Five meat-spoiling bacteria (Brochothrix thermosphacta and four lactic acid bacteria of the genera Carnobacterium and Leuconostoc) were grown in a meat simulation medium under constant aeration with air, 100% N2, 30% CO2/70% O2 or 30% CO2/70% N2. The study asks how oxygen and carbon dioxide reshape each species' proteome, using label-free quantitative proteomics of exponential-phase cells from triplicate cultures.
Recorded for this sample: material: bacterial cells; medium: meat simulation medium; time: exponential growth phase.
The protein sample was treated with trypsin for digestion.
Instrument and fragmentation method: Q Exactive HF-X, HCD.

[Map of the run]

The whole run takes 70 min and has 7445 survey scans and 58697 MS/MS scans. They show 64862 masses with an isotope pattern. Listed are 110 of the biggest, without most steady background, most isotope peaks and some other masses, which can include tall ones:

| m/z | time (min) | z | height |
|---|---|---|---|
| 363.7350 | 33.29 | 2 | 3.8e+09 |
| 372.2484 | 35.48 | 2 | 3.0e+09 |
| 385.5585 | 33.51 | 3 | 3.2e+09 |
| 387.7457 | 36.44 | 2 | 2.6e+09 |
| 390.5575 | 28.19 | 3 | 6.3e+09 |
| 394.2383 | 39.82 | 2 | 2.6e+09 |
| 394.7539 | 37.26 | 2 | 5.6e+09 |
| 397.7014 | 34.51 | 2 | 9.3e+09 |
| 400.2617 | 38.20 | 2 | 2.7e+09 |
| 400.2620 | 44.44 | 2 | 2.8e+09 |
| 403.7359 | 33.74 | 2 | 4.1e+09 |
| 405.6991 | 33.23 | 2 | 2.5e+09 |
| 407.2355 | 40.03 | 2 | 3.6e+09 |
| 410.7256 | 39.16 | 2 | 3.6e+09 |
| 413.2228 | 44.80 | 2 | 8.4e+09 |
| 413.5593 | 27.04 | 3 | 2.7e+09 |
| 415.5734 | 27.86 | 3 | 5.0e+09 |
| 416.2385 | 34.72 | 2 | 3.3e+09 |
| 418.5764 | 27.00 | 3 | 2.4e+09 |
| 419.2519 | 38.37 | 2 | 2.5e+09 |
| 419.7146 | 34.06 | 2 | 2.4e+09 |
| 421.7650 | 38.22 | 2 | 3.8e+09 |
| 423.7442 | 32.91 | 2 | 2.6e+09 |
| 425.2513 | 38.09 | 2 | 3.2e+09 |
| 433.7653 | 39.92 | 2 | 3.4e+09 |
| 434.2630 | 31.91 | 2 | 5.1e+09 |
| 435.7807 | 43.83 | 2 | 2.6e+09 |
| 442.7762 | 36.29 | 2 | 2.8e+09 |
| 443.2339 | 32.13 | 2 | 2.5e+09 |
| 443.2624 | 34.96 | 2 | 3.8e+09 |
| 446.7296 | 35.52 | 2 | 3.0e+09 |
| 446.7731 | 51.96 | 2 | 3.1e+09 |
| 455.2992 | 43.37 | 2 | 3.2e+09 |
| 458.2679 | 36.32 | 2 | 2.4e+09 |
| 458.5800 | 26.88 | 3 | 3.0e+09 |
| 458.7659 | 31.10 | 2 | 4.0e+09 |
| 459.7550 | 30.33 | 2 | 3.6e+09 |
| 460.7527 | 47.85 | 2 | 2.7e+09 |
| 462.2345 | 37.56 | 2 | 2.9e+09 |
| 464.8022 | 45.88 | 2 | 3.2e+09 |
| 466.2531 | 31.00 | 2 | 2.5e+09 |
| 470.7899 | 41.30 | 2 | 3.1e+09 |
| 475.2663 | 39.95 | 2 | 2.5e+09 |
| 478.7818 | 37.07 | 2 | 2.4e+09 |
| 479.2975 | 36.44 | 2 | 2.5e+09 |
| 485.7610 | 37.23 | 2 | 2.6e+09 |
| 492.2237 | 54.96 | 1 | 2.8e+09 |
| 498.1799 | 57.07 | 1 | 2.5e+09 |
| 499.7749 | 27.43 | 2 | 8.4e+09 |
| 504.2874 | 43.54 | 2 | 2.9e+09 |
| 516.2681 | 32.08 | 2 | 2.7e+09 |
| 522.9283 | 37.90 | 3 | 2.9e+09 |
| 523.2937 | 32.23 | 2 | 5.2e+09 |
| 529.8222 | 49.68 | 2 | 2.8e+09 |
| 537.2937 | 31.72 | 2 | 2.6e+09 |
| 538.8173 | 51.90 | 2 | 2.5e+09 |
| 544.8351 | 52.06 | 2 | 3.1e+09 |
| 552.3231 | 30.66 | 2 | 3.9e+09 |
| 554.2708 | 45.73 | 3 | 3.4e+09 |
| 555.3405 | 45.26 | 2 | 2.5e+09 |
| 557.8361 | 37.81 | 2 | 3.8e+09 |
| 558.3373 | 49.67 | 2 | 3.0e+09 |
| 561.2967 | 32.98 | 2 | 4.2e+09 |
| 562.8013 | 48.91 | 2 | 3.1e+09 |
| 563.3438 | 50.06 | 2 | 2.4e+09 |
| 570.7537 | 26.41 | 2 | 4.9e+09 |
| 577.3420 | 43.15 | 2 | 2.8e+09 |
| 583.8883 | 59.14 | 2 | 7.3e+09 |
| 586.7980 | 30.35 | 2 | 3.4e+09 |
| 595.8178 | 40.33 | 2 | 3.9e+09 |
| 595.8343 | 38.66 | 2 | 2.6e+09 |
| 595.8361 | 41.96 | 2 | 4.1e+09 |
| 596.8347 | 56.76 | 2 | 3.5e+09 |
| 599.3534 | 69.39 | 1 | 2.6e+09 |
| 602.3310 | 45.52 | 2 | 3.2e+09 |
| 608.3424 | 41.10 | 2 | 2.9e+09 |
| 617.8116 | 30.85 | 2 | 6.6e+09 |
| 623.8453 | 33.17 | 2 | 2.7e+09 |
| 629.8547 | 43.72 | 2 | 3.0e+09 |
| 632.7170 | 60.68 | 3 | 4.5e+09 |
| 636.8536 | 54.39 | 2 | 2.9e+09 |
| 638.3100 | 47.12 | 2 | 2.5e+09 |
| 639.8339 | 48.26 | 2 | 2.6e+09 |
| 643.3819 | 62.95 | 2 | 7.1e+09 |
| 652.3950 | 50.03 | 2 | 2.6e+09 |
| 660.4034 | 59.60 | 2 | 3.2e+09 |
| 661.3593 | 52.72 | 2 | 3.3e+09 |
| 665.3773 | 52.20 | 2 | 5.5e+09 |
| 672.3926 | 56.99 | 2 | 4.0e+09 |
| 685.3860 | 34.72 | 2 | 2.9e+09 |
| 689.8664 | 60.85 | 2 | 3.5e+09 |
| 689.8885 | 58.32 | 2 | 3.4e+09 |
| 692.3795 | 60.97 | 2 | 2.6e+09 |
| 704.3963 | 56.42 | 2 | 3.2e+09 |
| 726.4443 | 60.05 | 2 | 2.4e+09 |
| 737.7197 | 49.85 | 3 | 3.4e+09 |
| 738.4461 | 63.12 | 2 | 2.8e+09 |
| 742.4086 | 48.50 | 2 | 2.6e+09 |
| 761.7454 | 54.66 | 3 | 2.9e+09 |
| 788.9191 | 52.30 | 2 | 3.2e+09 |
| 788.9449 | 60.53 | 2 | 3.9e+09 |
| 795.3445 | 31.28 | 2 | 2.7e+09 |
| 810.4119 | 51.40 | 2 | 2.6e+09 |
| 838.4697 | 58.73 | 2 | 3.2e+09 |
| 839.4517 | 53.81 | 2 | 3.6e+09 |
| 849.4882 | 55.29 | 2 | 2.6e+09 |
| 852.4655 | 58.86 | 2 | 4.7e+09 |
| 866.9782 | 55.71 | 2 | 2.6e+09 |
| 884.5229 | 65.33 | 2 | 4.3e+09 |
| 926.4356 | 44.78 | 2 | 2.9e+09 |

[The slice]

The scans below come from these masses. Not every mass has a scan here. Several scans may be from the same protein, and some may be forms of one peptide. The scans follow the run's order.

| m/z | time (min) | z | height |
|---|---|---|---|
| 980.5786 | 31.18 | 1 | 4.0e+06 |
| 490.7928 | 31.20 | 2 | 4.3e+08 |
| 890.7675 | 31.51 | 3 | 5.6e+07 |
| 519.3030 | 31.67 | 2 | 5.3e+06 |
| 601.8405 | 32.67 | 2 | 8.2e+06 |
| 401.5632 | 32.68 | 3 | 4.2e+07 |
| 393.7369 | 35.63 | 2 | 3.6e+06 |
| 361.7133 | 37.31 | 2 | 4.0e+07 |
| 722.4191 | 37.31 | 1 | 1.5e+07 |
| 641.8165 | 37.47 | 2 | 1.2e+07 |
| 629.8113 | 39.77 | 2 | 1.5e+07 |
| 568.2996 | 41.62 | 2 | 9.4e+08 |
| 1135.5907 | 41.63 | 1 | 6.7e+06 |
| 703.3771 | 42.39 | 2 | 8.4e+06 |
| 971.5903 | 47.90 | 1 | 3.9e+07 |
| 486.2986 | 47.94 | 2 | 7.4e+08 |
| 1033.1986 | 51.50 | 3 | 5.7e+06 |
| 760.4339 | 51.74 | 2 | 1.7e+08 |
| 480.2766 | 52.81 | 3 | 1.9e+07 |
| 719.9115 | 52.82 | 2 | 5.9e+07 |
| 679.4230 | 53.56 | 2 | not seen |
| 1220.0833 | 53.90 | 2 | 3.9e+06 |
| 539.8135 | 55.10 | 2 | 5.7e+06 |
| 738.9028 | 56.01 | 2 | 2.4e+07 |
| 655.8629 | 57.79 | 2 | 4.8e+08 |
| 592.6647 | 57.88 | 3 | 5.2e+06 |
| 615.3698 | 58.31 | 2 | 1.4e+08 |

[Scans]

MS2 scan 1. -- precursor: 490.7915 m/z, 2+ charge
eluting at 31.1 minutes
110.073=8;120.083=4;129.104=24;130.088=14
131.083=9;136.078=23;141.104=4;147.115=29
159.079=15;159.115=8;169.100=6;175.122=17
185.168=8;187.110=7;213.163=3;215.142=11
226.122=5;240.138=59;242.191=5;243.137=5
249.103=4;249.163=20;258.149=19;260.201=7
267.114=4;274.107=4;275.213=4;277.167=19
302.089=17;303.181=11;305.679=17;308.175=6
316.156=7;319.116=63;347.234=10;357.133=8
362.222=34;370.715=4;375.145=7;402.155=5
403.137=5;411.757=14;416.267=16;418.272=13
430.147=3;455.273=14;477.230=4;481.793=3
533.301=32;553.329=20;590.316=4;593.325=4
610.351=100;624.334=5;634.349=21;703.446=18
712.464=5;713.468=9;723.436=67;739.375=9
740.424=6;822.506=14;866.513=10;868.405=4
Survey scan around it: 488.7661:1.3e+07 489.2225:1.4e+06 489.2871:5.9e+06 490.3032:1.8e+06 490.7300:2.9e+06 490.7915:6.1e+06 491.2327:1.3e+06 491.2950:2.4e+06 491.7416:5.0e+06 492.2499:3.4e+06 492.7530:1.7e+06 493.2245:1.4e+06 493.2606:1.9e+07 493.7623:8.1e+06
Putative peptide: ASVLGHIQR
Match confidence: confident, 99%
From: ATP-dependent 6-phosphofructokinase (pfkA, A0A1D2KC71)
Peak assignments: 175.12 [y_1], 303.18 [y_2], 416.27 [y_3], 553.33 [y_4], 277.17 [y_4^2], 610.35 [y_5], 305.68 [y_5^2], 723.44 [y_6], 362.22 [y_6^2], 822.51 [y_7], 411.76 [y_7^2], 455.27 [y_8^2], 159.08 [b_2], 258.15 [b_3], 593.33 [y_5-17], 240.14 [b_3-18], 131.08 [a_2], 159.12 [int(SV-28)], 169.10 [int(SV-18)], 185.17 [int(VL-28)], 187.11 [int(SV)], 213.16 [int(VL)], 308.18 [int(LGH)], 110.07 [immonium H]

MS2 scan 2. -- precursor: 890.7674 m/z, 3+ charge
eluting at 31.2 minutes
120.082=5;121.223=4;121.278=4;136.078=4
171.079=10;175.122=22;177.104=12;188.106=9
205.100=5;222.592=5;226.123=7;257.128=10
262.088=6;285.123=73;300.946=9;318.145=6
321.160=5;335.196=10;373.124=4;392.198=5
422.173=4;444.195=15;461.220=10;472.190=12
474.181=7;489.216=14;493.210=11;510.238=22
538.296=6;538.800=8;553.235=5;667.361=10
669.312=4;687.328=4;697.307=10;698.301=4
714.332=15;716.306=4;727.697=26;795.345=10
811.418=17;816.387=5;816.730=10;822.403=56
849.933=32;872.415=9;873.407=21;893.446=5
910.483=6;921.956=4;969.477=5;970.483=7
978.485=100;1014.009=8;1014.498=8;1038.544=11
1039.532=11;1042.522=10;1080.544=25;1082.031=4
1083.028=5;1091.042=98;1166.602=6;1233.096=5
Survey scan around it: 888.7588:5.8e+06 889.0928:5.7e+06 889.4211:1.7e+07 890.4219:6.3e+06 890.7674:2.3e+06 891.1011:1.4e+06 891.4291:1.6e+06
Putative peptide: no confident match

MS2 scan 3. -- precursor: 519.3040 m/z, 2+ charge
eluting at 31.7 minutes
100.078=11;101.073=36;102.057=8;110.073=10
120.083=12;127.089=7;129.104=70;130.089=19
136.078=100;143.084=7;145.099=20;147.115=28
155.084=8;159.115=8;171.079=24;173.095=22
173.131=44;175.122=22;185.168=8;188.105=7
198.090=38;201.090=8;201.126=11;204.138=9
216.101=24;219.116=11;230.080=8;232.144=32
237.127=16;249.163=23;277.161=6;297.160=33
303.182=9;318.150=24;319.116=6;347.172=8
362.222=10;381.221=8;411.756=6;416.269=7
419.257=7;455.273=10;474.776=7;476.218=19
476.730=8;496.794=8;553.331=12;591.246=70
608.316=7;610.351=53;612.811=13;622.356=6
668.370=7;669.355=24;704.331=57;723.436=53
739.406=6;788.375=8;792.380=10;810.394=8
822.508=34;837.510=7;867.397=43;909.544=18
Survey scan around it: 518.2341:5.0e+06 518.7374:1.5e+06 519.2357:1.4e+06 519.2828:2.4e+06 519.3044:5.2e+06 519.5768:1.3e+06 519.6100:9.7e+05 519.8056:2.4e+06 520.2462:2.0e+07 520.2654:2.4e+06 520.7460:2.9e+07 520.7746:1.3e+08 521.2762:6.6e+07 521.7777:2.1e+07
Against scan 1, the neutral mass is about 57.02 Da heavier. The peaks in common include scan 1's y_3, y_4, y_5, y_6, y_6^2, y_7, y_7^2 and y_8^2. Shifted by that mass: that scan's b_2 to 216.10.
Putative peptide: [Carbamidomethyl]-ASVLGHIQR
Match confidence: leaning, 80%
From: ATP-dependent 6-phosphofructokinase (pfkA, A0A1D2KC71), if the peptide is right
Peak assignments: 175.12 [y_1], 303.18 [y_2], 416.27 [y_3], 553.33 [y_4], 610.35 [y_5], 723.44 [y_6], 362.22 [y_6^2], 822.51 [y_7], 411.76 [y_7^2], 909.54 [y_8], 455.27 [y_8^2], 216.10 [b_2], 198.09 [b_2-18], 297.16 [b_3-18], 101.07 [a_1], 188.11 [a_2], 110.07 [immonium H]

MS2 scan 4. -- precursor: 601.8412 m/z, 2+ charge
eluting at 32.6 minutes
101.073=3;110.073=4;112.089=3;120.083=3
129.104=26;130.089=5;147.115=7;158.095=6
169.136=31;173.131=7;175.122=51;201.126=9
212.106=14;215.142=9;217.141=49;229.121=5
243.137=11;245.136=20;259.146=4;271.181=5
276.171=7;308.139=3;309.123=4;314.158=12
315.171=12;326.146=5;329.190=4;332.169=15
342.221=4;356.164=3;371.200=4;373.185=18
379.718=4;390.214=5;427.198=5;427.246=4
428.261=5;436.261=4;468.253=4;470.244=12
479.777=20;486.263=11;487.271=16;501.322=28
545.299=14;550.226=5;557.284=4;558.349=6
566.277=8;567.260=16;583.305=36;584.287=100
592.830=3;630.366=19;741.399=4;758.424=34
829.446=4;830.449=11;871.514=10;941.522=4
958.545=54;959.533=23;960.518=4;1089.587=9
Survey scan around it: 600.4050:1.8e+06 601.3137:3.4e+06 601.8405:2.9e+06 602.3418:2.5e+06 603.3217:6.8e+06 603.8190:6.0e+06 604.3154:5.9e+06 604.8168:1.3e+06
Putative peptide: IMSLQEPTRK
Match confidence: confident, 99%
From: Tryptophan--tRNA ligase (trpS, A0A1D2LWH5)
Peak assignments: 147.12 [y_1], 501.32 [y_4], 630.37 [y_5], 758.42 [y_6], 379.72 [y_6^2], 871.51 [y_7], 436.26 [y_7^2], 958.55 [y_8], 479.78 [y_8^2], 1089.59 [y_9], 545.30 [y_9^2], 245.14 [b_2], 332.17 [b_3], 129.10 [y_1-18], 130.09 [y_1-17], 741.40 [y_6-17], 371.20 [y_6-17^2], 941.52 [y_8-17], 314.16 [b_3-18], 427.25 [b_4-18], 217.14 [a_2], 592.83 [p-18^2], 329.19 [int(SLQ)], 468.25 [int(LQEP)], 101.07 [immonium Q], 112.09 [immonium R-17]

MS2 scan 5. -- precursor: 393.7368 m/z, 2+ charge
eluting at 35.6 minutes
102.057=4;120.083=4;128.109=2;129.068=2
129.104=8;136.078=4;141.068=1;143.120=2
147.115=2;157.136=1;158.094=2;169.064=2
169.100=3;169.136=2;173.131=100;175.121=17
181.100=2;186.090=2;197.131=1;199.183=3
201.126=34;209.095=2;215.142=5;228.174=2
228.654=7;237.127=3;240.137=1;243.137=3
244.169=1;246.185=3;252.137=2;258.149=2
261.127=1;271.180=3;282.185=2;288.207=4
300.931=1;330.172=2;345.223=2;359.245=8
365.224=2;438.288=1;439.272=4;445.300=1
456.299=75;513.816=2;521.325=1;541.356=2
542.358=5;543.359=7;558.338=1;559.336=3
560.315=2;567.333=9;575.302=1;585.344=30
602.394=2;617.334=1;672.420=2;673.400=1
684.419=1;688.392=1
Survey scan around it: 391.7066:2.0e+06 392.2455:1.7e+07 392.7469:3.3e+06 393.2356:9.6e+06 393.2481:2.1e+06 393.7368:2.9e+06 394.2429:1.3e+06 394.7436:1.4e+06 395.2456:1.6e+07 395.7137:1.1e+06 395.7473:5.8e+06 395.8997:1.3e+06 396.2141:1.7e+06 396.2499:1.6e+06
Putative peptide: SLEPALR as its M+1 isotope
Match confidence: confident, 98%
From: Probable ergothioneine transporter EgtUBC (CNY62_00480, A0A1D2LYL4)
Peak assignments: 175.12 [y_1], 288.21 [y_2], 359.25 [y_3], 456.30 [y_4], 228.65 [y_4^2], 585.34 [y_5], 201.13 [b_2], 330.17 [b_3], 158.09 [y_1-17], 271.18 [y_2-17], 438.29 [y_4-18], 439.27 [y_4-17], 567.33 [y_5-18], 173.13 [a_2], 169.10 [int(PA)], 215.14 [int(LE-28)], 243.14 [int(LE)], 282.19 [int(PAL)], 102.06 [immonium E]

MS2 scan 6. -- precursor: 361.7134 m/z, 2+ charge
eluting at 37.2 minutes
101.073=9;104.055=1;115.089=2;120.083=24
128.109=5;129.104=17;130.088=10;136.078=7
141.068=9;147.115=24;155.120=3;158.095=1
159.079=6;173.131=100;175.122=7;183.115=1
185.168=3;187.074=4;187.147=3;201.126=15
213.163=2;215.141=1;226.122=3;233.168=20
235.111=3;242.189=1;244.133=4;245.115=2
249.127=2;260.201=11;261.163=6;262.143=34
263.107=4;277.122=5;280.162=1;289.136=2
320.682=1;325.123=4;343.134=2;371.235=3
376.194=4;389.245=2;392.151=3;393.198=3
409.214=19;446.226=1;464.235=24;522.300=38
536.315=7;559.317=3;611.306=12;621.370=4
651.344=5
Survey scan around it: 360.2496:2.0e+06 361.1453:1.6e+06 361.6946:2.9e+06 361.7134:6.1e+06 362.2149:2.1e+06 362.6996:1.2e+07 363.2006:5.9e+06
Putative peptide: TVIFSGV
Match confidence: fairly confident, 95%
From: Tryptophan--tRNA ligase (trpS, A0A1D2LWH5)
Peak assignments: 262.14 [y_3], 409.21 [y_4], 522.30 [y_5], 621.37 [y_6], 201.13 [b_2], 244.13 [y_3-18], 183.12 [b_2-18], 173.13 [a_2], 185.17 [int(VI-28)], 213.16 [int(VI)], 233.17 [int(IF-28)], 235.11 [int(FS)], 261.16 [int(IF)], 120.08 [immonium F]

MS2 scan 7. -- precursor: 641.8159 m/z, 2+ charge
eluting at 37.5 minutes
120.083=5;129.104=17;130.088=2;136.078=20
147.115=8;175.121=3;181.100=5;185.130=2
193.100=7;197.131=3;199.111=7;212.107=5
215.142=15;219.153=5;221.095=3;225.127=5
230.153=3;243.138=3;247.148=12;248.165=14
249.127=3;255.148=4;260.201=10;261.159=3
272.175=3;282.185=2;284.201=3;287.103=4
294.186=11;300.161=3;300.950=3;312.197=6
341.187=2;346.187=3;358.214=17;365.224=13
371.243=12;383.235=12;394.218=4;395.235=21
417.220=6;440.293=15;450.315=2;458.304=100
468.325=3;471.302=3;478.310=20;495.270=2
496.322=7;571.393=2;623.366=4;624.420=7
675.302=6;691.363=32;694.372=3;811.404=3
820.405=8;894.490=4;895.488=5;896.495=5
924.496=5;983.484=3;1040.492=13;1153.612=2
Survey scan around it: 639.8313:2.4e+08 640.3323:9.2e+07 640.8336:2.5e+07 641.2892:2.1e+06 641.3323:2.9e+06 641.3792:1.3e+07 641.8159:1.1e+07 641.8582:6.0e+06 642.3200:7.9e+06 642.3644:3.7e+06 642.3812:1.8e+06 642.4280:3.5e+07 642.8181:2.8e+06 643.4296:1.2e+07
Putative peptide: ELGYEPNYAAR
Match confidence: confident, 99%
From: LacI family transcriptional regulator (BTBSAS_20211, A0A1D2KQB7)
Peak assignments: 175.12 [y_1], 691.36 [y_6], 346.19 [y_6^2], 820.41 [y_7], 983.48 [y_8], 1040.49 [y_9], 243.14 [b_2], 300.16 [b_3], 225.13 [b_2-18], 215.14 [a_2], 136.08 [immonium Y]
Apparently also in the isolation window: KYQDYILPNK (2+, m/z 641.35): 147.12 [y_1], 261.16 [y_2], 358.21 [y_3], 471.30 [y_4], 924.50 [b_7], 1153.61 [y_9]

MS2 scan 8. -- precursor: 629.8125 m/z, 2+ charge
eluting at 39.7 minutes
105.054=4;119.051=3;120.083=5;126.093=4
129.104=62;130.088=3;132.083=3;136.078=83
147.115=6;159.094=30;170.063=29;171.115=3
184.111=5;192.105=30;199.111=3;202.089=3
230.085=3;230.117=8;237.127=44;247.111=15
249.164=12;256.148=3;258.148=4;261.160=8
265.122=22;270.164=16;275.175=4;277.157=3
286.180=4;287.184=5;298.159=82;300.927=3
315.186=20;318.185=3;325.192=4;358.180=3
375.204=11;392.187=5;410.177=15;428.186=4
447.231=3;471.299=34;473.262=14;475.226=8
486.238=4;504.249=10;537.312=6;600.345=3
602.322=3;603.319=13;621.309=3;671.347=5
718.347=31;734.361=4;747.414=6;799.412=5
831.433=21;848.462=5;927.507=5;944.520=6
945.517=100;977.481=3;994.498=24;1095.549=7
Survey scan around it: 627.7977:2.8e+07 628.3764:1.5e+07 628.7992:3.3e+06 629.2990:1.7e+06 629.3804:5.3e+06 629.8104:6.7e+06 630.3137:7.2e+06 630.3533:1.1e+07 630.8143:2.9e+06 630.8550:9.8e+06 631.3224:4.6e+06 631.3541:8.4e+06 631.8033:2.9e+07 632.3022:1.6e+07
Putative peptide: YTYLDVENNK
Match confidence: confident, 99%
From: Uncharacterized protein (CNY62_09890, A0A291KI06)
Peak assignments: 147.12 [y_1], 261.16 [y_2], 375.20 [y_3], 504.25 [y_4], 603.32 [y_5], 718.35 [y_6], 831.43 [y_7], 994.50 [y_8], 1095.55 [y_9], 265.12 [b_2], 428.19 [b_3], 129.10 [y_1-18], 130.09 [y_1-17], 358.18 [y_3-17], 486.24 [y_4-18], 977.48 [y_8-17], 247.11 [b_2-18], 410.18 [b_3-18], 237.13 [a_2], 392.19 [int(YLD)], 136.08 [immonium Y]

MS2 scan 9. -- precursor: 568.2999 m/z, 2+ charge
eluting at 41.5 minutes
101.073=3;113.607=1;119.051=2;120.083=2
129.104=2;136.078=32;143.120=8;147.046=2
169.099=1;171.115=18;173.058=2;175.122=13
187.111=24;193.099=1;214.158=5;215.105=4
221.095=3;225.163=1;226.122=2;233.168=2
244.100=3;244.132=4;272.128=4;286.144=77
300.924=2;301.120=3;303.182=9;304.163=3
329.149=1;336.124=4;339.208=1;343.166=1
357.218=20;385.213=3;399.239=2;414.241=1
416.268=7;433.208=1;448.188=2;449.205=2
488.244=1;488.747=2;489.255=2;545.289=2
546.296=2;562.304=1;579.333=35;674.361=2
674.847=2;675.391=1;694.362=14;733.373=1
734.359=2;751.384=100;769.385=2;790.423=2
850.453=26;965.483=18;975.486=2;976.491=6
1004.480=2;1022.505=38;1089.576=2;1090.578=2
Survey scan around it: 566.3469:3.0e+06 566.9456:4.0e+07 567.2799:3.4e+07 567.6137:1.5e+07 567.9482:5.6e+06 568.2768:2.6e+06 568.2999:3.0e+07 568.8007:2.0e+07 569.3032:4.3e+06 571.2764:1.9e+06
Putative peptide: LGDVGDYIQR
Match confidence: confident, 99%
From: ATP-dependent 6-phosphofructokinase (pfkA, A0A1D2KC71)
Peak assignments: 175.12 [y_1], 303.18 [y_2], 416.27 [y_3], 579.33 [y_4], 694.36 [y_5], 751.38 [y_6], 850.45 [y_7], 965.48 [y_8], 1022.51 [y_9], 171.12 [b_2], 286.14 [b_3], 385.21 [b_4], 399.24 [y_3-17], 562.30 [y_4-17], 733.37 [y_6-18], 734.36 [y_6-17], 143.12 [a_2], 357.22 [a_4], 173.06 [int(GD)], 187.11 [int(DV-28)], 215.11 [int(DV)], 272.13 [int(GDV)], 329.15 [int(GDVG)], 336.12 [int(GDY)], 101.07 [immonium Q], 136.08 [immonium Y]

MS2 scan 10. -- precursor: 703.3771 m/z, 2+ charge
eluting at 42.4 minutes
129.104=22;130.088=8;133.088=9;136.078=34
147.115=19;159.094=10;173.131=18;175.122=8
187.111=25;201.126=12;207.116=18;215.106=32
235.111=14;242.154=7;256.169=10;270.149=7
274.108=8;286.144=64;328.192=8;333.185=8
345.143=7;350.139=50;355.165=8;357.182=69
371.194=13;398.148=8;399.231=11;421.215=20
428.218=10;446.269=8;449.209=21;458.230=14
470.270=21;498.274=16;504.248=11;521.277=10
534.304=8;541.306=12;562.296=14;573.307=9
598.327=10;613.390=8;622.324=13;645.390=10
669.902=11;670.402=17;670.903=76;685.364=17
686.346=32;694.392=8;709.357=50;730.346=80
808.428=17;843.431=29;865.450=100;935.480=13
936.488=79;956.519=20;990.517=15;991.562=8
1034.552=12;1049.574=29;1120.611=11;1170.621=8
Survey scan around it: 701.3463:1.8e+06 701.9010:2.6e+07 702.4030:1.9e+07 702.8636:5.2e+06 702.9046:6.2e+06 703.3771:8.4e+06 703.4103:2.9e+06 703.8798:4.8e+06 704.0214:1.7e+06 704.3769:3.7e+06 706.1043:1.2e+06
Putative peptide: DVAALAGVSTSTASR
Match confidence: confident, 99%
From: LacI family transcriptional regulator (BTBSAS_20211, A0A1D2KQB7)
Peak assignments: 175.12 [y_1], 521.28 [y_5], 622.32 [y_6], 709.36 [y_7], 808.43 [y_8], 865.45 [y_9], 936.49 [y_10], 1049.57 [y_11], 1120.61 [y_12], 215.11 [b_2], 286.14 [b_3], 357.18 [b_4], 470.27 [b_5], 541.31 [b_6], 598.33 [b_7], 504.25 [y_5-17], 187.11 [a_2], 242.15 [int(VAA)], 256.17 [int(AAL)]

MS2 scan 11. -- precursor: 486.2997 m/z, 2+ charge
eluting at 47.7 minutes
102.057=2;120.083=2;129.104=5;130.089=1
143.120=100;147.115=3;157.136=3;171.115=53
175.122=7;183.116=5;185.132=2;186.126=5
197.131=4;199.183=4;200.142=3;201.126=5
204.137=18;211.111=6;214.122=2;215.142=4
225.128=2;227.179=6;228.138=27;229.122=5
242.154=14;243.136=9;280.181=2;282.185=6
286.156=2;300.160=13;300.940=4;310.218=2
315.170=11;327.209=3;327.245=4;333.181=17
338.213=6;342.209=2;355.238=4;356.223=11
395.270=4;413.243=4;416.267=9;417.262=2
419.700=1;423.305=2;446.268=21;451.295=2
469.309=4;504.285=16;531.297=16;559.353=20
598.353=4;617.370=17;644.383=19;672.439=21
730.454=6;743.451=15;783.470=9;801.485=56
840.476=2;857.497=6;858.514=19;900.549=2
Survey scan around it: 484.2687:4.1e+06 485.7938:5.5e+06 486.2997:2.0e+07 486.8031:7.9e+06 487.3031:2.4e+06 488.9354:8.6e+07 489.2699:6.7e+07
Putative peptide: AVELLLEGK
Match confidence: confident, 99%
From: ATP-dependent 6-phosphofructokinase (pfkA, A0A1D2KC71)
Peak assignments: 147.12 [y_1], 204.14 [y_2], 333.18 [y_3], 446.27 [y_4], 559.35 [y_5], 280.18 [y_5^2], 672.44 [y_6], 801.49 [y_7], 900.55 [y_8], 171.12 [b_2], 300.16 [b_3], 413.24 [b_4], 129.10 [y_1-18], 130.09 [y_1-17], 186.13 [y_2-18], 315.17 [y_3-18], 783.47 [y_7-18], 143.12 [a_2], 199.18 [int(LL-28)], 201.13 [int(VE-28)], 211.11 [int(VE-18)], 215.14 [int(EL-28)], 225.13 [int(EL-18)], 227.18 [int(LL)], 229.12 [int(VE)], 243.14 [int(EL)], 338.21 [int(ELL-18)], 342.21 [int(VEL)], 356.22 [int(ELL)], 469.31 [int(ELLL)], 102.06 [immonium E]
Apparently also in the isolation window: LNVLDLQR (2+, m/z 485.80): 175.12 [y_1], 228.14 [b_2], 327.21 [b_3], 416.27 [y_3], 531.30 [y_4], 644.38 [y_5], 743.45 [y_6], 857.50 [y_7]

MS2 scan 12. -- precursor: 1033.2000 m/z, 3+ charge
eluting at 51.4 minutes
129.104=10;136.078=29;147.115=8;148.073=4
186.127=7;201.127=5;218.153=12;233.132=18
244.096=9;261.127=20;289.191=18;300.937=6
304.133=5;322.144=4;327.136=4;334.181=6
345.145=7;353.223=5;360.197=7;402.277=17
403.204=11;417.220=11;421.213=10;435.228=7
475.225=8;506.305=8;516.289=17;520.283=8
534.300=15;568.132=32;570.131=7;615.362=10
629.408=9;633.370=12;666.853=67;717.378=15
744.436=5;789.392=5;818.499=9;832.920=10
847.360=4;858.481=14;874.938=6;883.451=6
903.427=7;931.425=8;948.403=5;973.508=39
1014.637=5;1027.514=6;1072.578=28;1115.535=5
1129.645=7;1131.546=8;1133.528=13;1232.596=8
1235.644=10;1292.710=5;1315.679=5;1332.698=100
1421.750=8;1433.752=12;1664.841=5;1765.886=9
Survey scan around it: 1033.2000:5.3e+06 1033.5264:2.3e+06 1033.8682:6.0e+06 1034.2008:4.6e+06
Putative peptide: IGYTVVGKPVDYENETPYVDNDNILAAK
Match confidence: confident, 99%
From: LacI family transcriptional regulator (BTBSAS_20211, A0A1D2KQB7)
Peak assignments: 147.12 [y_1], 218.15 [y_2], 289.19 [y_3], 402.28 [y_4], 629.41 [y_6], 744.44 [y_7], 858.48 [y_8], 973.51 [y_9], 1072.58 [y_10], 1235.64 [y_11], 1332.70 [y_12], 666.85 [y_12^2], 1433.75 [y_13], 717.38 [y_13^2], 334.18 [b_3], 435.23 [b_4], 534.30 [b_5], 633.37 [b_6], 1129.65 [b_11], 1292.71 [b_12], 1421.75 [b_13], 1664.84 [b_15], 832.92 [b_15^2], 1765.89 [b_16], 883.45 [b_16^2], 129.10 [y_1-18], 201.13 [y_2-17], 1315.68 [y_12-17], 1131.55 [y_20-18^2], 417.22 [b_4-18], 516.29 [b_5-18], 615.36 [b_6-18], 874.94 [b_16-17^2], 506.31 [a_5], 1027.51 [p-17^3], 186.13 [int(GK)], 233.13 [int(PY-28)], 244.10 [int(EN)], 261.13 [int(PY)], 304.13 [int(GYT-18)], 322.14 [int(GYT)], 327.14 [int(NET-18)], 345.15 [int(NET)], 360.20 [int(PYV)], 421.21 [int(GYTV)], 475.23 [int(PVDY)], 136.08 [immonium Y]

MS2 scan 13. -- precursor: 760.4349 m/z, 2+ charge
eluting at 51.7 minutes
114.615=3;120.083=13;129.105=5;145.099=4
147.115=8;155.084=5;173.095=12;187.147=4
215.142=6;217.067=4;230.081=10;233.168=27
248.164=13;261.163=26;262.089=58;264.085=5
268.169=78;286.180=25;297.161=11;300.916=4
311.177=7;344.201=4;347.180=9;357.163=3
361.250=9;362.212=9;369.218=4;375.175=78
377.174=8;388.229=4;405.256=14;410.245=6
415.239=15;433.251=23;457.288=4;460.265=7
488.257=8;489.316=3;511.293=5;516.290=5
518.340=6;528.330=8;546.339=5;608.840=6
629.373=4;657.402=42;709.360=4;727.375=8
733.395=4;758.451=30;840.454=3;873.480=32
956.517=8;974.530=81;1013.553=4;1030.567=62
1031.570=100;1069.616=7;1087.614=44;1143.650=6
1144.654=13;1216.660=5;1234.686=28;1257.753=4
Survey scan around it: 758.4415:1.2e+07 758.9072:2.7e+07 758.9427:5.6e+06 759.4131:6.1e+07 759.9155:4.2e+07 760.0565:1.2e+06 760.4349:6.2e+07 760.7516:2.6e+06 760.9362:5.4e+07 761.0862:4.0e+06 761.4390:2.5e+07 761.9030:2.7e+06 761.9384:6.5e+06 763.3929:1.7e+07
Putative peptide: ATIFLTDTPAQITK
Match confidence: confident, 99%
From: Tryptophan--tRNA ligase (trpS, A0A1D2LWH5)
Peak assignments: 147.12 [y_1], 248.16 [y_2], 361.25 [y_3], 657.40 [y_6], 758.45 [y_7], 873.48 [y_8], 974.53 [y_9], 1087.61 [y_10], 1234.69 [y_11], 173.10 [b_2], 286.18 [b_3], 433.25 [b_4], 546.34 [b_5], 129.11 [y_1-18], 956.52 [y_9-18], 608.84 [y_11-18^2], 155.08 [b_2-18], 268.17 [b_3-18], 415.24 [b_4-18], 528.33 [b_5-18], 629.37 [b_6-18], 1013.55 [b_10-18], 145.10 [a_2], 405.26 [a_4], 518.34 [a_5], 187.15 [int(TI-28)], 215.14 [int(TI)], 233.17 [int(IF-28)], 261.16 [int(IF)], 297.16 [int(PAQ)], 344.20 [int(TIF-18)], 362.21 [int(TIF)], 410.25 [int(PAQI)], 511.29 [int(PAQIT)], 120.08 [immonium F]

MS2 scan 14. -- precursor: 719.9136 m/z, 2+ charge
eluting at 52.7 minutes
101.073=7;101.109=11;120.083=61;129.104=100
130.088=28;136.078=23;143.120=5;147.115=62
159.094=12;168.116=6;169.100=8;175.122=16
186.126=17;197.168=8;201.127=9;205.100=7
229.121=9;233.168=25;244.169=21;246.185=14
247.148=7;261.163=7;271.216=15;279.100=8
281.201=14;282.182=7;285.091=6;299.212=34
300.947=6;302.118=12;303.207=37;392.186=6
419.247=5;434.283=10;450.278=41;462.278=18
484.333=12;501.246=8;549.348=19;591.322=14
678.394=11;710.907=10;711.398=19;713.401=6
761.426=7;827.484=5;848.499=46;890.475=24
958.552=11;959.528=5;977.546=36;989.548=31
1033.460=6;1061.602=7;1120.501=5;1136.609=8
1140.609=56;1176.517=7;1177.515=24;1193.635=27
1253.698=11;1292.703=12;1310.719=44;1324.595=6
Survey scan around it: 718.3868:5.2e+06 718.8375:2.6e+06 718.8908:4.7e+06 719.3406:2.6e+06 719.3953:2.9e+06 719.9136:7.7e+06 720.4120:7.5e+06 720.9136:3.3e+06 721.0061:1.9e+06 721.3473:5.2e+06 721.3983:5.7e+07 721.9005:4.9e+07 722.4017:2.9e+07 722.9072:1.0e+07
Putative peptide: KGIYEGLEVFGVK
Match confidence: confident, 99%
From: ATP-dependent 6-phosphofructokinase (pfkA, A0A1D2KC71)
Peak assignments: 147.12 [y_1], 246.19 [y_2], 303.21 [y_3], 450.28 [y_4], 549.35 [y_5], 678.39 [y_6], 848.50 [y_8], 977.55 [y_9], 1140.61 [y_10], 1253.70 [y_11], 1310.72 [y_12], 186.13 [b_2], 299.21 [b_3], 462.28 [b_4], 591.32 [b_5], 761.43 [b_7], 890.48 [b_8], 989.55 [b_9], 1136.61 [b_10], 1193.64 [b_11], 1292.70 [b_12], 129.10 [y_1-18], 130.09 [y_1-17], 959.53 [y_9-18], 168.12 [b_2-18], 169.10 [b_2-17], 281.20 [b_3-18], 282.18 [b_3-17], 101.11 [a_1], 271.22 [a_3], 434.28 [a_4], 710.91 [p-18^2], 711.40 [p-17^2], 201.13 [int(EV-28)], 205.10 [int(FG)], 229.12 [int(EV)], 247.15 [int(VF)], 120.08 [immonium F], 136.08 [immonium Y]

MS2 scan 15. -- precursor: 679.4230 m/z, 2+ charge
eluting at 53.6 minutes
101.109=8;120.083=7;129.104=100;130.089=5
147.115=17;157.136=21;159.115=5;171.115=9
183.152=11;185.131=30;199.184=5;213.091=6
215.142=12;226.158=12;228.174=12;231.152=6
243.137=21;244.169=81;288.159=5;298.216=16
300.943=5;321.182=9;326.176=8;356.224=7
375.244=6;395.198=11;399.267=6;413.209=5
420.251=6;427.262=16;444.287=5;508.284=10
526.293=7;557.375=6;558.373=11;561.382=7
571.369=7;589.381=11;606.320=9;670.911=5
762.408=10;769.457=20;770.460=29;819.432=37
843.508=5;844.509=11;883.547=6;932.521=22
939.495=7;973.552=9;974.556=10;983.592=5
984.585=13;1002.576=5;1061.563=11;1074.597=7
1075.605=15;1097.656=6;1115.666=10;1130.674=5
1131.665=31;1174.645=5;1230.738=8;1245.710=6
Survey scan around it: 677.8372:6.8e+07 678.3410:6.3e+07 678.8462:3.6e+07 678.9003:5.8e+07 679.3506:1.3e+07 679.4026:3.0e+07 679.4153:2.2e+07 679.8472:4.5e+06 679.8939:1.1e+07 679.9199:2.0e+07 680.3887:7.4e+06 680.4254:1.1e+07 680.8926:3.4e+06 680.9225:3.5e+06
Putative peptide: KVFTIPDISIPK
Match confidence: fairly confident, 90%
From: Tryptophan--tRNA ligase (trpS, A0A1D2LWH5)
Peak assignments: 147.12 [y_1], 244.17 [y_2], 444.29 [y_4], 557.38 [y_5], 769.46 [y_7], 983.59 [y_9], 228.17 [b_2], 375.24 [b_3], 589.38 [b_5], 129.10 [y_1-18], 130.09 [y_1-17], 226.16 [y_2-18], 427.26 [y_4-17], 571.37 [b_5-18], 101.11 [a_1], 561.38 [a_5], 670.91 [p-17^2], 326.18 [int(IPD)], 413.21 [int(PDIS)], 526.29 [int(PDISI)], 120.08 [immonium F]
Apparently also in the isolation window: AILELGGVADVSSK (2+, m/z 679.89): 185.13 [b_2], 298.22 [b_3], 321.18 [y_3], 420.25 [y_4], 606.32 [y_6], 762.41 [y_8], 819.43 [y_9], 932.52 [y_10], 1061.56 [y_11], 1174.65 [y_12]

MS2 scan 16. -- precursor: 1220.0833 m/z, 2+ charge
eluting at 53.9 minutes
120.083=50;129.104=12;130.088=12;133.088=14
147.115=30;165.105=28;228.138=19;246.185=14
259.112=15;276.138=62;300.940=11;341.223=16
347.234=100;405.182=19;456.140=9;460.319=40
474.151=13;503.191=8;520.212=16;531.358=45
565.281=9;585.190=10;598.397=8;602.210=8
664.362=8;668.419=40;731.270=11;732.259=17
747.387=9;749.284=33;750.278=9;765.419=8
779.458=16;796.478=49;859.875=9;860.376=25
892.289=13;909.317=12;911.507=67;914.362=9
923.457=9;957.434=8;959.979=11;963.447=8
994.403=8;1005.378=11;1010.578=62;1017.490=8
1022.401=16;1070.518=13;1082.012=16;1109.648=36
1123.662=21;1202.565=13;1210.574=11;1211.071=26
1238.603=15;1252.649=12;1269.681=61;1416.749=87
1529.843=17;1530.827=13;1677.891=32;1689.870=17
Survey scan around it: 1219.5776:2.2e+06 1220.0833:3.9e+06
Putative peptide: FQEDNDC[Carbamidomethyl]IFC[Carbamidomethyl]VVDQHAITVK as its M+1 isotope
Match confidence: confident, 99%
From: Tryptophan--tRNA ligase (trpS, A0A1D2LWH5)
Peak assignments: 147.12 [y_1], 246.19 [y_2], 347.23 [y_3], 460.32 [y_4], 531.36 [y_5], 668.42 [y_6], 796.48 [y_7], 911.51 [y_8], 1010.58 [y_9], 1109.65 [y_10], 1269.68 [y_11], 1416.75 [y_12], 1529.84 [y_13], 765.42 [y_13^2], 1689.87 [y_14], 959.98 [y_16^2], 1017.49 [y_17^2], 1082.01 [y_18^2], 276.14 [b_2], 405.18 [b_3], 520.21 [b_4], 749.28 [b_6], 909.32 [b_7], 1022.40 [b_8], 129.10 [y_1-18], 130.09 [y_1-17], 779.46 [y_7-17], 1252.65 [y_11-17], 259.11 [b_2-17], 731.27 [b_6-18], 732.26 [b_6-17], 892.29 [b_7-17], 1005.38 [b_8-17], 994.40 [a_8], 1210.57 [p-18^2], 1211.07 [p-17^2], 474.15 [int(EDND)], 120.08 [immonium F]

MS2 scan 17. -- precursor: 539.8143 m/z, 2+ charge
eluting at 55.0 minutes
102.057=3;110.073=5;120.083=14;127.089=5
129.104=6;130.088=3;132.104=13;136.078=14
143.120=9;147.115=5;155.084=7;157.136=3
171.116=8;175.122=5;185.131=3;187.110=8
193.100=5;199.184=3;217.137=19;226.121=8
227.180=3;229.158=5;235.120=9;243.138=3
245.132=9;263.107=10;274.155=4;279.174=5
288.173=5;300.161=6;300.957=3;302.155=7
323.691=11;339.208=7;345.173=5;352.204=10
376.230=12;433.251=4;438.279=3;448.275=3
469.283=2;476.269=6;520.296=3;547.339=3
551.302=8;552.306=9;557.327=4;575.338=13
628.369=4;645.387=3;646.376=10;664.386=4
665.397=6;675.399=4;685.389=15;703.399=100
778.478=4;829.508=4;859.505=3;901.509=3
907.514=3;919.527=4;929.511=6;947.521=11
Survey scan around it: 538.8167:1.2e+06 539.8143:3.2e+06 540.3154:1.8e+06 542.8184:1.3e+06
Putative peptide: HPQLVAGPFL
Match confidence: confident, 99%
From: Putative membrane protein, phosphotransferase activity (BTBSAS_40145, A0A2X0QE44)
Peak assignments: 132.10 [y_1], 279.17 [y_2], 376.23 [y_3], 433.25 [y_4], 235.12 [b_2], 476.27 [b_4], 575.34 [b_5], 288.17 [b_5^2], 646.38 [b_6], 323.69 [b_6^2], 703.40 [b_7], 352.20 [b_7^2], 947.52 [b_9], 345.17 [b_3-18], 557.33 [b_5-18], 628.37 [b_6-18], 685.39 [b_7-18], 929.51 [b_9-18], 448.28 [a_4], 547.34 [a_5], 675.40 [a_7], 919.53 [a_9], 127.09 [int(GP-28)], 143.12 [int(VA-28)], 155.08 [int(GP)], 171.12 [int(VA)], 217.14 [int(PF-28)], 226.12 [int(PQ)], 245.13 [int(PF)], 302.16 [int(GPF)], 339.21 [int(PQL)], 438.28 [int(PQLV)], 110.07 [immonium H], 120.08 [immonium F]

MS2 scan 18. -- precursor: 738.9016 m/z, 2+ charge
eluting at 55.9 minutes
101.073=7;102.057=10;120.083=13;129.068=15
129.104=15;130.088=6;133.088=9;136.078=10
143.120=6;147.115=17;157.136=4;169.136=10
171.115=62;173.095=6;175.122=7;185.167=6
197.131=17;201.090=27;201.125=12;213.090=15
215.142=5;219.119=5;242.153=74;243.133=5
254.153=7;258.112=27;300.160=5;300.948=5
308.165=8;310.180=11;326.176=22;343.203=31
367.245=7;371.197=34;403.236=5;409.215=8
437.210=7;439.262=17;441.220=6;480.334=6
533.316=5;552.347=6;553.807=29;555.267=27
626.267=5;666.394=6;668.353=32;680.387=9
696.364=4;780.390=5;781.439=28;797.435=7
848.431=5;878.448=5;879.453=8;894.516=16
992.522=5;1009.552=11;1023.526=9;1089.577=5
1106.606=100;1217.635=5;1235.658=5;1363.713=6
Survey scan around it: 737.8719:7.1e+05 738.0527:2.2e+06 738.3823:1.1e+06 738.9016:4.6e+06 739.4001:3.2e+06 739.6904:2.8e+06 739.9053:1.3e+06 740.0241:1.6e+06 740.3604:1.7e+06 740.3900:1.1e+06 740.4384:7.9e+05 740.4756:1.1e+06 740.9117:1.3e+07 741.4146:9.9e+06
Putative peptide: LGAEPDIIINMYK
Match confidence: fairly confident, 90%
Other candidates: LGAEPDILINMYK [doubtful, 5%]
Leucine and isoleucine cannot be told apart here.
From: Probable ergothioneine transporter EgtUBC (CNY62_00480, A0A1D2LYL4)
Peak assignments (top candidate): 147.12 [y_1], 310.18 [y_2], 441.22 [y_3], 555.27 [y_4], 668.35 [y_5], 781.44 [y_6], 894.52 [y_7], 1009.55 [y_8], 1106.61 [y_9], 553.81 [y_9^2], 1235.66 [y_10], 1363.71 [y_12], 171.12 [b_2], 242.15 [b_3], 371.20 [b_4], 696.36 [b_7], 129.10 [y_1-18], 130.09 [y_1-17], 992.52 [y_8-17], 1089.58 [y_9-17], 1217.64 [y_10-18], 143.12 [a_2], 343.20 [a_4], 101.07 [int(GA-28)], 129.07 [int(GA)], 173.10 [int(AE-28)], 201.09 [int(AE)], 213.09 [int(PD)], 258.11 [int(GAE)], 326.18 [int(PDI)], 439.26 [int(PDII)], 552.35 [int(PDIII)], 666.39 [int(PDIIIN)], 102.06 [immonium E], 136.08 [immonium Y]

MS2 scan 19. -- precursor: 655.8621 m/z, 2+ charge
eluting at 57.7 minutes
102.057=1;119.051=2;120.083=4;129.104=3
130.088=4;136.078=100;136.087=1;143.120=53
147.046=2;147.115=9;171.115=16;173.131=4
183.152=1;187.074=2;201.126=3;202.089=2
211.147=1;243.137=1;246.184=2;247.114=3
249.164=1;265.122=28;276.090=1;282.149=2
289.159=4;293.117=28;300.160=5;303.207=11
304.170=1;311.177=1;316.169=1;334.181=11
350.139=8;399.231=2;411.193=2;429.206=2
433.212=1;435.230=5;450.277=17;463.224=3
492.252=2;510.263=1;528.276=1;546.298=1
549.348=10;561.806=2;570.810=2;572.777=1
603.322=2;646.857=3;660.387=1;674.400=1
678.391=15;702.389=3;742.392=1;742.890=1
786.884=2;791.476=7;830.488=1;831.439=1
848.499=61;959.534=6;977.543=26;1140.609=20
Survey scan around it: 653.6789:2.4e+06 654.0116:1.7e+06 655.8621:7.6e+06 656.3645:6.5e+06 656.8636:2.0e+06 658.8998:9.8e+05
Relative to scan 14, the neutral mass is about 128.10 Da lighter. Shared peaks include scan 14's y_2, y_3, y_4, y_5, y_6, y_8, y_9 and y_10. Shifted by that mass: that scan's b_3 to 171.12 (b_2 here), b_4 to 334.18 (b_3 here), b_5 to 463.22 (b_4 here).
Putative peptide: GIYEGLEVFGVK
Match confidence: confident, 99%
From: ATP-dependent 6-phosphofructokinase (pfkA, A0A1D2KC71)
Peak assignments: 147.12 [y_1], 246.18 [y_2], 303.21 [y_3], 450.28 [y_4], 549.35 [y_5], 678.39 [y_6], 791.48 [y_7], 848.50 [y_8], 977.54 [y_9], 1140.61 [y_10], 570.81 [y_10^2], 171.12 [b_2], 334.18 [b_3], 463.22 [b_4], 129.10 [y_1-18], 130.09 [y_1-17], 660.39 [y_6-18], 830.49 [y_8-18], 959.53 [y_9-18], 561.81 [y_10-18^2], 316.17 [b_3-18], 143.12 [a_2], 435.23 [a_4], 646.86 [p-18^2], 187.07 [int(EG)], 243.14 [int(LE)], 265.12 [int(YE-28)], 282.15 [int(EGL-18)], 293.12 [int(YE)], 300.16 [int(EGL)], 304.17 [int(VFG)], 350.14 [int(YEG)], 399.23 [int(GLEV)], 429.21 [int(EGLE)], 433.21 [int(EVFG)], 102.06 [immonium E], 120.08 [immonium F], 136.08 [immonium Y]

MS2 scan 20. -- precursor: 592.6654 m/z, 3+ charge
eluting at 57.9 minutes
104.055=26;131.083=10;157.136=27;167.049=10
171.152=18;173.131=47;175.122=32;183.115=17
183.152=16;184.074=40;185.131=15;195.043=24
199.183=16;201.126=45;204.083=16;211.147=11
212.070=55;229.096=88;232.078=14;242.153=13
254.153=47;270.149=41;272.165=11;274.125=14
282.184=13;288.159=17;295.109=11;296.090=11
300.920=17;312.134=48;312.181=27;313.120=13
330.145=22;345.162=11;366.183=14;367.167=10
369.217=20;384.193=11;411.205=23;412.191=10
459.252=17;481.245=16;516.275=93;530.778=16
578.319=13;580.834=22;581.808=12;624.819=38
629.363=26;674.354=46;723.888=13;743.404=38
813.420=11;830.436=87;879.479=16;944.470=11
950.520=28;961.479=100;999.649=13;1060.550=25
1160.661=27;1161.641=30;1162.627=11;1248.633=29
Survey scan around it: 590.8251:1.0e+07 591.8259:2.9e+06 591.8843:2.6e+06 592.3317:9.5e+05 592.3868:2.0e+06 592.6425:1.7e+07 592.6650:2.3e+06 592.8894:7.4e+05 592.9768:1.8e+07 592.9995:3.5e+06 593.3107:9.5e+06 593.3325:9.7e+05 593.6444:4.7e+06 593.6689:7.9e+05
Putative peptide: ASIIC[Carbamidomethyl]APIATTVFHFK
Match confidence: leaning, 75%
From: Putative membrane protein, phosphotransferase activity (BTBSAS_40145, A0A2X0QE44), if the peptide is right
Peak assignments: 578.32 [y_4], 879.48 [y_7], 950.52 [y_8], 1160.66 [y_10], 580.83 [y_10^2], 272.17 [b_3], 254.15 [b_3-18], 131.08 [a_2]

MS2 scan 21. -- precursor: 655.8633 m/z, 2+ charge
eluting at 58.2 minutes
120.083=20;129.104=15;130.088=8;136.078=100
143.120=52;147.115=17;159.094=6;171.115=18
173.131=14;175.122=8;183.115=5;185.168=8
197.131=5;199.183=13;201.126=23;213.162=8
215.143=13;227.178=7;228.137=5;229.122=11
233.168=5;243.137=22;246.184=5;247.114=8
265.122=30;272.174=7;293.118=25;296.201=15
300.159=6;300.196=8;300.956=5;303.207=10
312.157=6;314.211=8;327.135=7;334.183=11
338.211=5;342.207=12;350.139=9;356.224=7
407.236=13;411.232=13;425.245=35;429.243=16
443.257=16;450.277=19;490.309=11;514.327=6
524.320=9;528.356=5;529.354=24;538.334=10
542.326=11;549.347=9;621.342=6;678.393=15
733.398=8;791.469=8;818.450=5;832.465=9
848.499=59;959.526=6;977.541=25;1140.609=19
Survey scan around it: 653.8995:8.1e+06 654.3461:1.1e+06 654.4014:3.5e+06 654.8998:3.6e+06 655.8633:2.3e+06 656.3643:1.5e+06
The same precursor as scan 19. Recurring here: that scan's y_2, y_3, y_4, y_5, y_6, y_8, y_9 and y_10.
Putative peptide: GIYEGLEVFGVK
Match confidence: confident, 99%
From: ATP-dependent 6-phosphofructokinase (pfkA, A0A1D2KC71)
Peak assignments: 147.12 [y_1], 246.18 [y_2], 303.21 [y_3], 450.28 [y_4], 549.35 [y_5], 678.39 [y_6], 848.50 [y_8], 977.54 [y_9], 1140.61 [y_10], 171.12 [b_2], 334.18 [b_3], 129.10 [y_1-18], 130.09 [y_1-17], 959.53 [y_9-18], 143.12 [a_2], 201.13 [int(EV-28)], 215.14 [int(LE-28)], 229.12 [int(EV)], 243.14 [int(LE)], 265.12 [int(YE-28)], 293.12 [int(YE)], 300.16 [int(EGL)], 342.21 [int(LEV)], 350.14 [int(YEG)], 120.08 [immonium F], 136.08 [immonium Y]

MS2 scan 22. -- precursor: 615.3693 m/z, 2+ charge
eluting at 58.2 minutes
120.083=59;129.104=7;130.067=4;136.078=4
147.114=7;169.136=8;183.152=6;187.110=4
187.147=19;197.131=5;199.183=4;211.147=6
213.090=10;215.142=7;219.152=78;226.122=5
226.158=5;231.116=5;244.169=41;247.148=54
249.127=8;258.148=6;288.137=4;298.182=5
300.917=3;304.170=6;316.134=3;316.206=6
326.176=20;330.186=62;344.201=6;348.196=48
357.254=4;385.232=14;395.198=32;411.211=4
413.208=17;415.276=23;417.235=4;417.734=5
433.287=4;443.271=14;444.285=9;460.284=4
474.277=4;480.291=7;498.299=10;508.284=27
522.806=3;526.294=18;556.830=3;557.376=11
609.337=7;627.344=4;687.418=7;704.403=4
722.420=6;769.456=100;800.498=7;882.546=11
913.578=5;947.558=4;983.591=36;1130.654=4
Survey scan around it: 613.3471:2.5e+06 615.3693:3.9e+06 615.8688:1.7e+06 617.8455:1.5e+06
Compared with scan 15, this peptide measures about 128.11 Da lighter. The peaks in common include scan 15's y_1, y_2, y_4, y_5, y_7 and y_9.
Putative peptide: VFTIPDISIPK
Match confidence: confident, 99%
From: Tryptophan--tRNA ligase (trpS, A0A1D2LWH5)
Peak assignments: 147.11 [y_1], 244.17 [y_2], 357.25 [y_3], 444.29 [y_4], 557.38 [y_5], 769.46 [y_7], 385.23 [y_7^2], 882.55 [y_8], 983.59 [y_9], 1130.65 [y_10], 247.15 [b_2], 348.20 [b_3], 129.10 [y_1-18], 226.16 [y_2-18], 556.83 [y_10-18^2], 330.19 [b_3-18], 443.27 [b_4-18], 219.15 [a_2], 183.15 [int(IP-28)], 187.15 [int(TI-28)], 197.13 [int(TI-18)], 211.15 [int(IP)], 213.09 [int(PD)], 215.14 [int(TI)], 231.12 [int(FT-18)], 249.13 [int(FT)], 298.18 [int(SIP)], 326.18 [int(IPD)], 413.21 [int(PDIS)], 526.29 [int(PDISI)], 120.08 [immonium F]

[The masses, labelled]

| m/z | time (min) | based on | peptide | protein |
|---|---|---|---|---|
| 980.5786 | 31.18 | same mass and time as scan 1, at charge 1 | ASVLGHIQR | pfkA |
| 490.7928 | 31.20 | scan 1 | ASVLGHIQR | pfkA |
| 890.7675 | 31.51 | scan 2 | no label | - |
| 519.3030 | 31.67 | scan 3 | [Carbamidomethyl]-ASVLGHIQR (uncertain) | pfkA, if the peptide is right |
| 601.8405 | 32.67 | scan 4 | IMSLQEPTRK | trpS |
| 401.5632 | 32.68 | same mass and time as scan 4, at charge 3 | IMSLQEPTRK | trpS |
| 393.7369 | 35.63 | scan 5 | SLEPALR as its M+1 isotope | Probable ergothioneine transporter EgtUBC (A0A1D2LYL4) |
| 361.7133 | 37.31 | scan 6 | TVIFSGV | trpS |
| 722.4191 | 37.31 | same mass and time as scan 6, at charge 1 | TVIFSGV | trpS |
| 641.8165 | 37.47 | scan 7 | ELGYEPNYAAR | LacI family transcriptional regulator (A0A1D2KQB7) |
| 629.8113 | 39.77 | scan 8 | YTYLDVENNK | Uncharacterized protein (A0A291KI06) |
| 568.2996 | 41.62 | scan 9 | LGDVGDYIQR | pfkA |
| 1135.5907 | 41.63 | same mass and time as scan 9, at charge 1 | LGDVGDYIQR | pfkA |
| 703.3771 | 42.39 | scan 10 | DVAALAGVSTSTASR | LacI family transcriptional regulator (A0A1D2KQB7) |
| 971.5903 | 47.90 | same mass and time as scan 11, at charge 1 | AVELLLEGK | pfkA |
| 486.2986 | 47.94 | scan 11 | AVELLLEGK | pfkA |
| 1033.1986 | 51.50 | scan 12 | IGYTVVGKPVDYENETPYVDNDNILAAK | LacI family transcriptional regulator (A0A1D2KQB7) |
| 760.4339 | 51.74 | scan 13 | ATIFLTDTPAQITK | trpS |
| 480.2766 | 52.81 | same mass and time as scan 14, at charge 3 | KGIYEGLEVFGVK | pfkA |
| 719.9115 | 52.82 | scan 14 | KGIYEGLEVFGVK | pfkA |
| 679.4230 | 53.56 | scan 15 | KVFTIPDISIPK | trpS |
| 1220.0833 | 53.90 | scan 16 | FQEDNDC[Carbamidomethyl]IFC[Carbamidomethyl]VVDQHAITVK as its M+1 isotope | trpS |
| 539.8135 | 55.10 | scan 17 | HPQLVAGPFL | Putative membrane protein, phosphotransferase activity (A0A2X0QE44) |
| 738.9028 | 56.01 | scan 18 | LGAEPDIIINMYK | Probable ergothioneine transporter EgtUBC (A0A1D2LYL4) |
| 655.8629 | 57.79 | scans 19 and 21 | GIYEGLEVFGVK | pfkA |
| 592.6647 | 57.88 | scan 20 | ASIIC[Carbamidomethyl]APIATTVFHFK (uncertain) | Putative membrane protein, phosphotransferase activity (A0A2X0QE44), if the peptide is right |
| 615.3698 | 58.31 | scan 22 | VFTIPDISIPK | trpS |

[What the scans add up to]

- Scans 1, 9, 11, 14, 19 and 21: 5 peptides of ATP-dependent 6-phosphofructokinase (pfkA, A0A1D2KC71). These scans cover residues 26-38, 54-63, 244-252 and 271-279 of its 319 residues. Scan 3 may belong here too.
- Scans 4, 6, 13, 15, 16 and 22: 6 peptides of Tryptophan--tRNA ligase (trpS, A0A1D2LWH5). These scans cover residues 2-8, 30-49, 168-179, 184-193 and 203-216 of its 328 residues.
- Scans 5 and 18: 2 peptides of Probable ergothioneine transporter EgtUBC (CNY62_00480, A0A1D2LYL4). These scans cover residues 242-254 and 397-403 of its 503 residues.
- Scans 7, 10 and 12: 3 peptides of LacI family transcriptional regulator (BTBSAS_20211, A0A1D2KQB7). These scans cover residues 6-20, 42-52 and 144-171 of its 329 residues.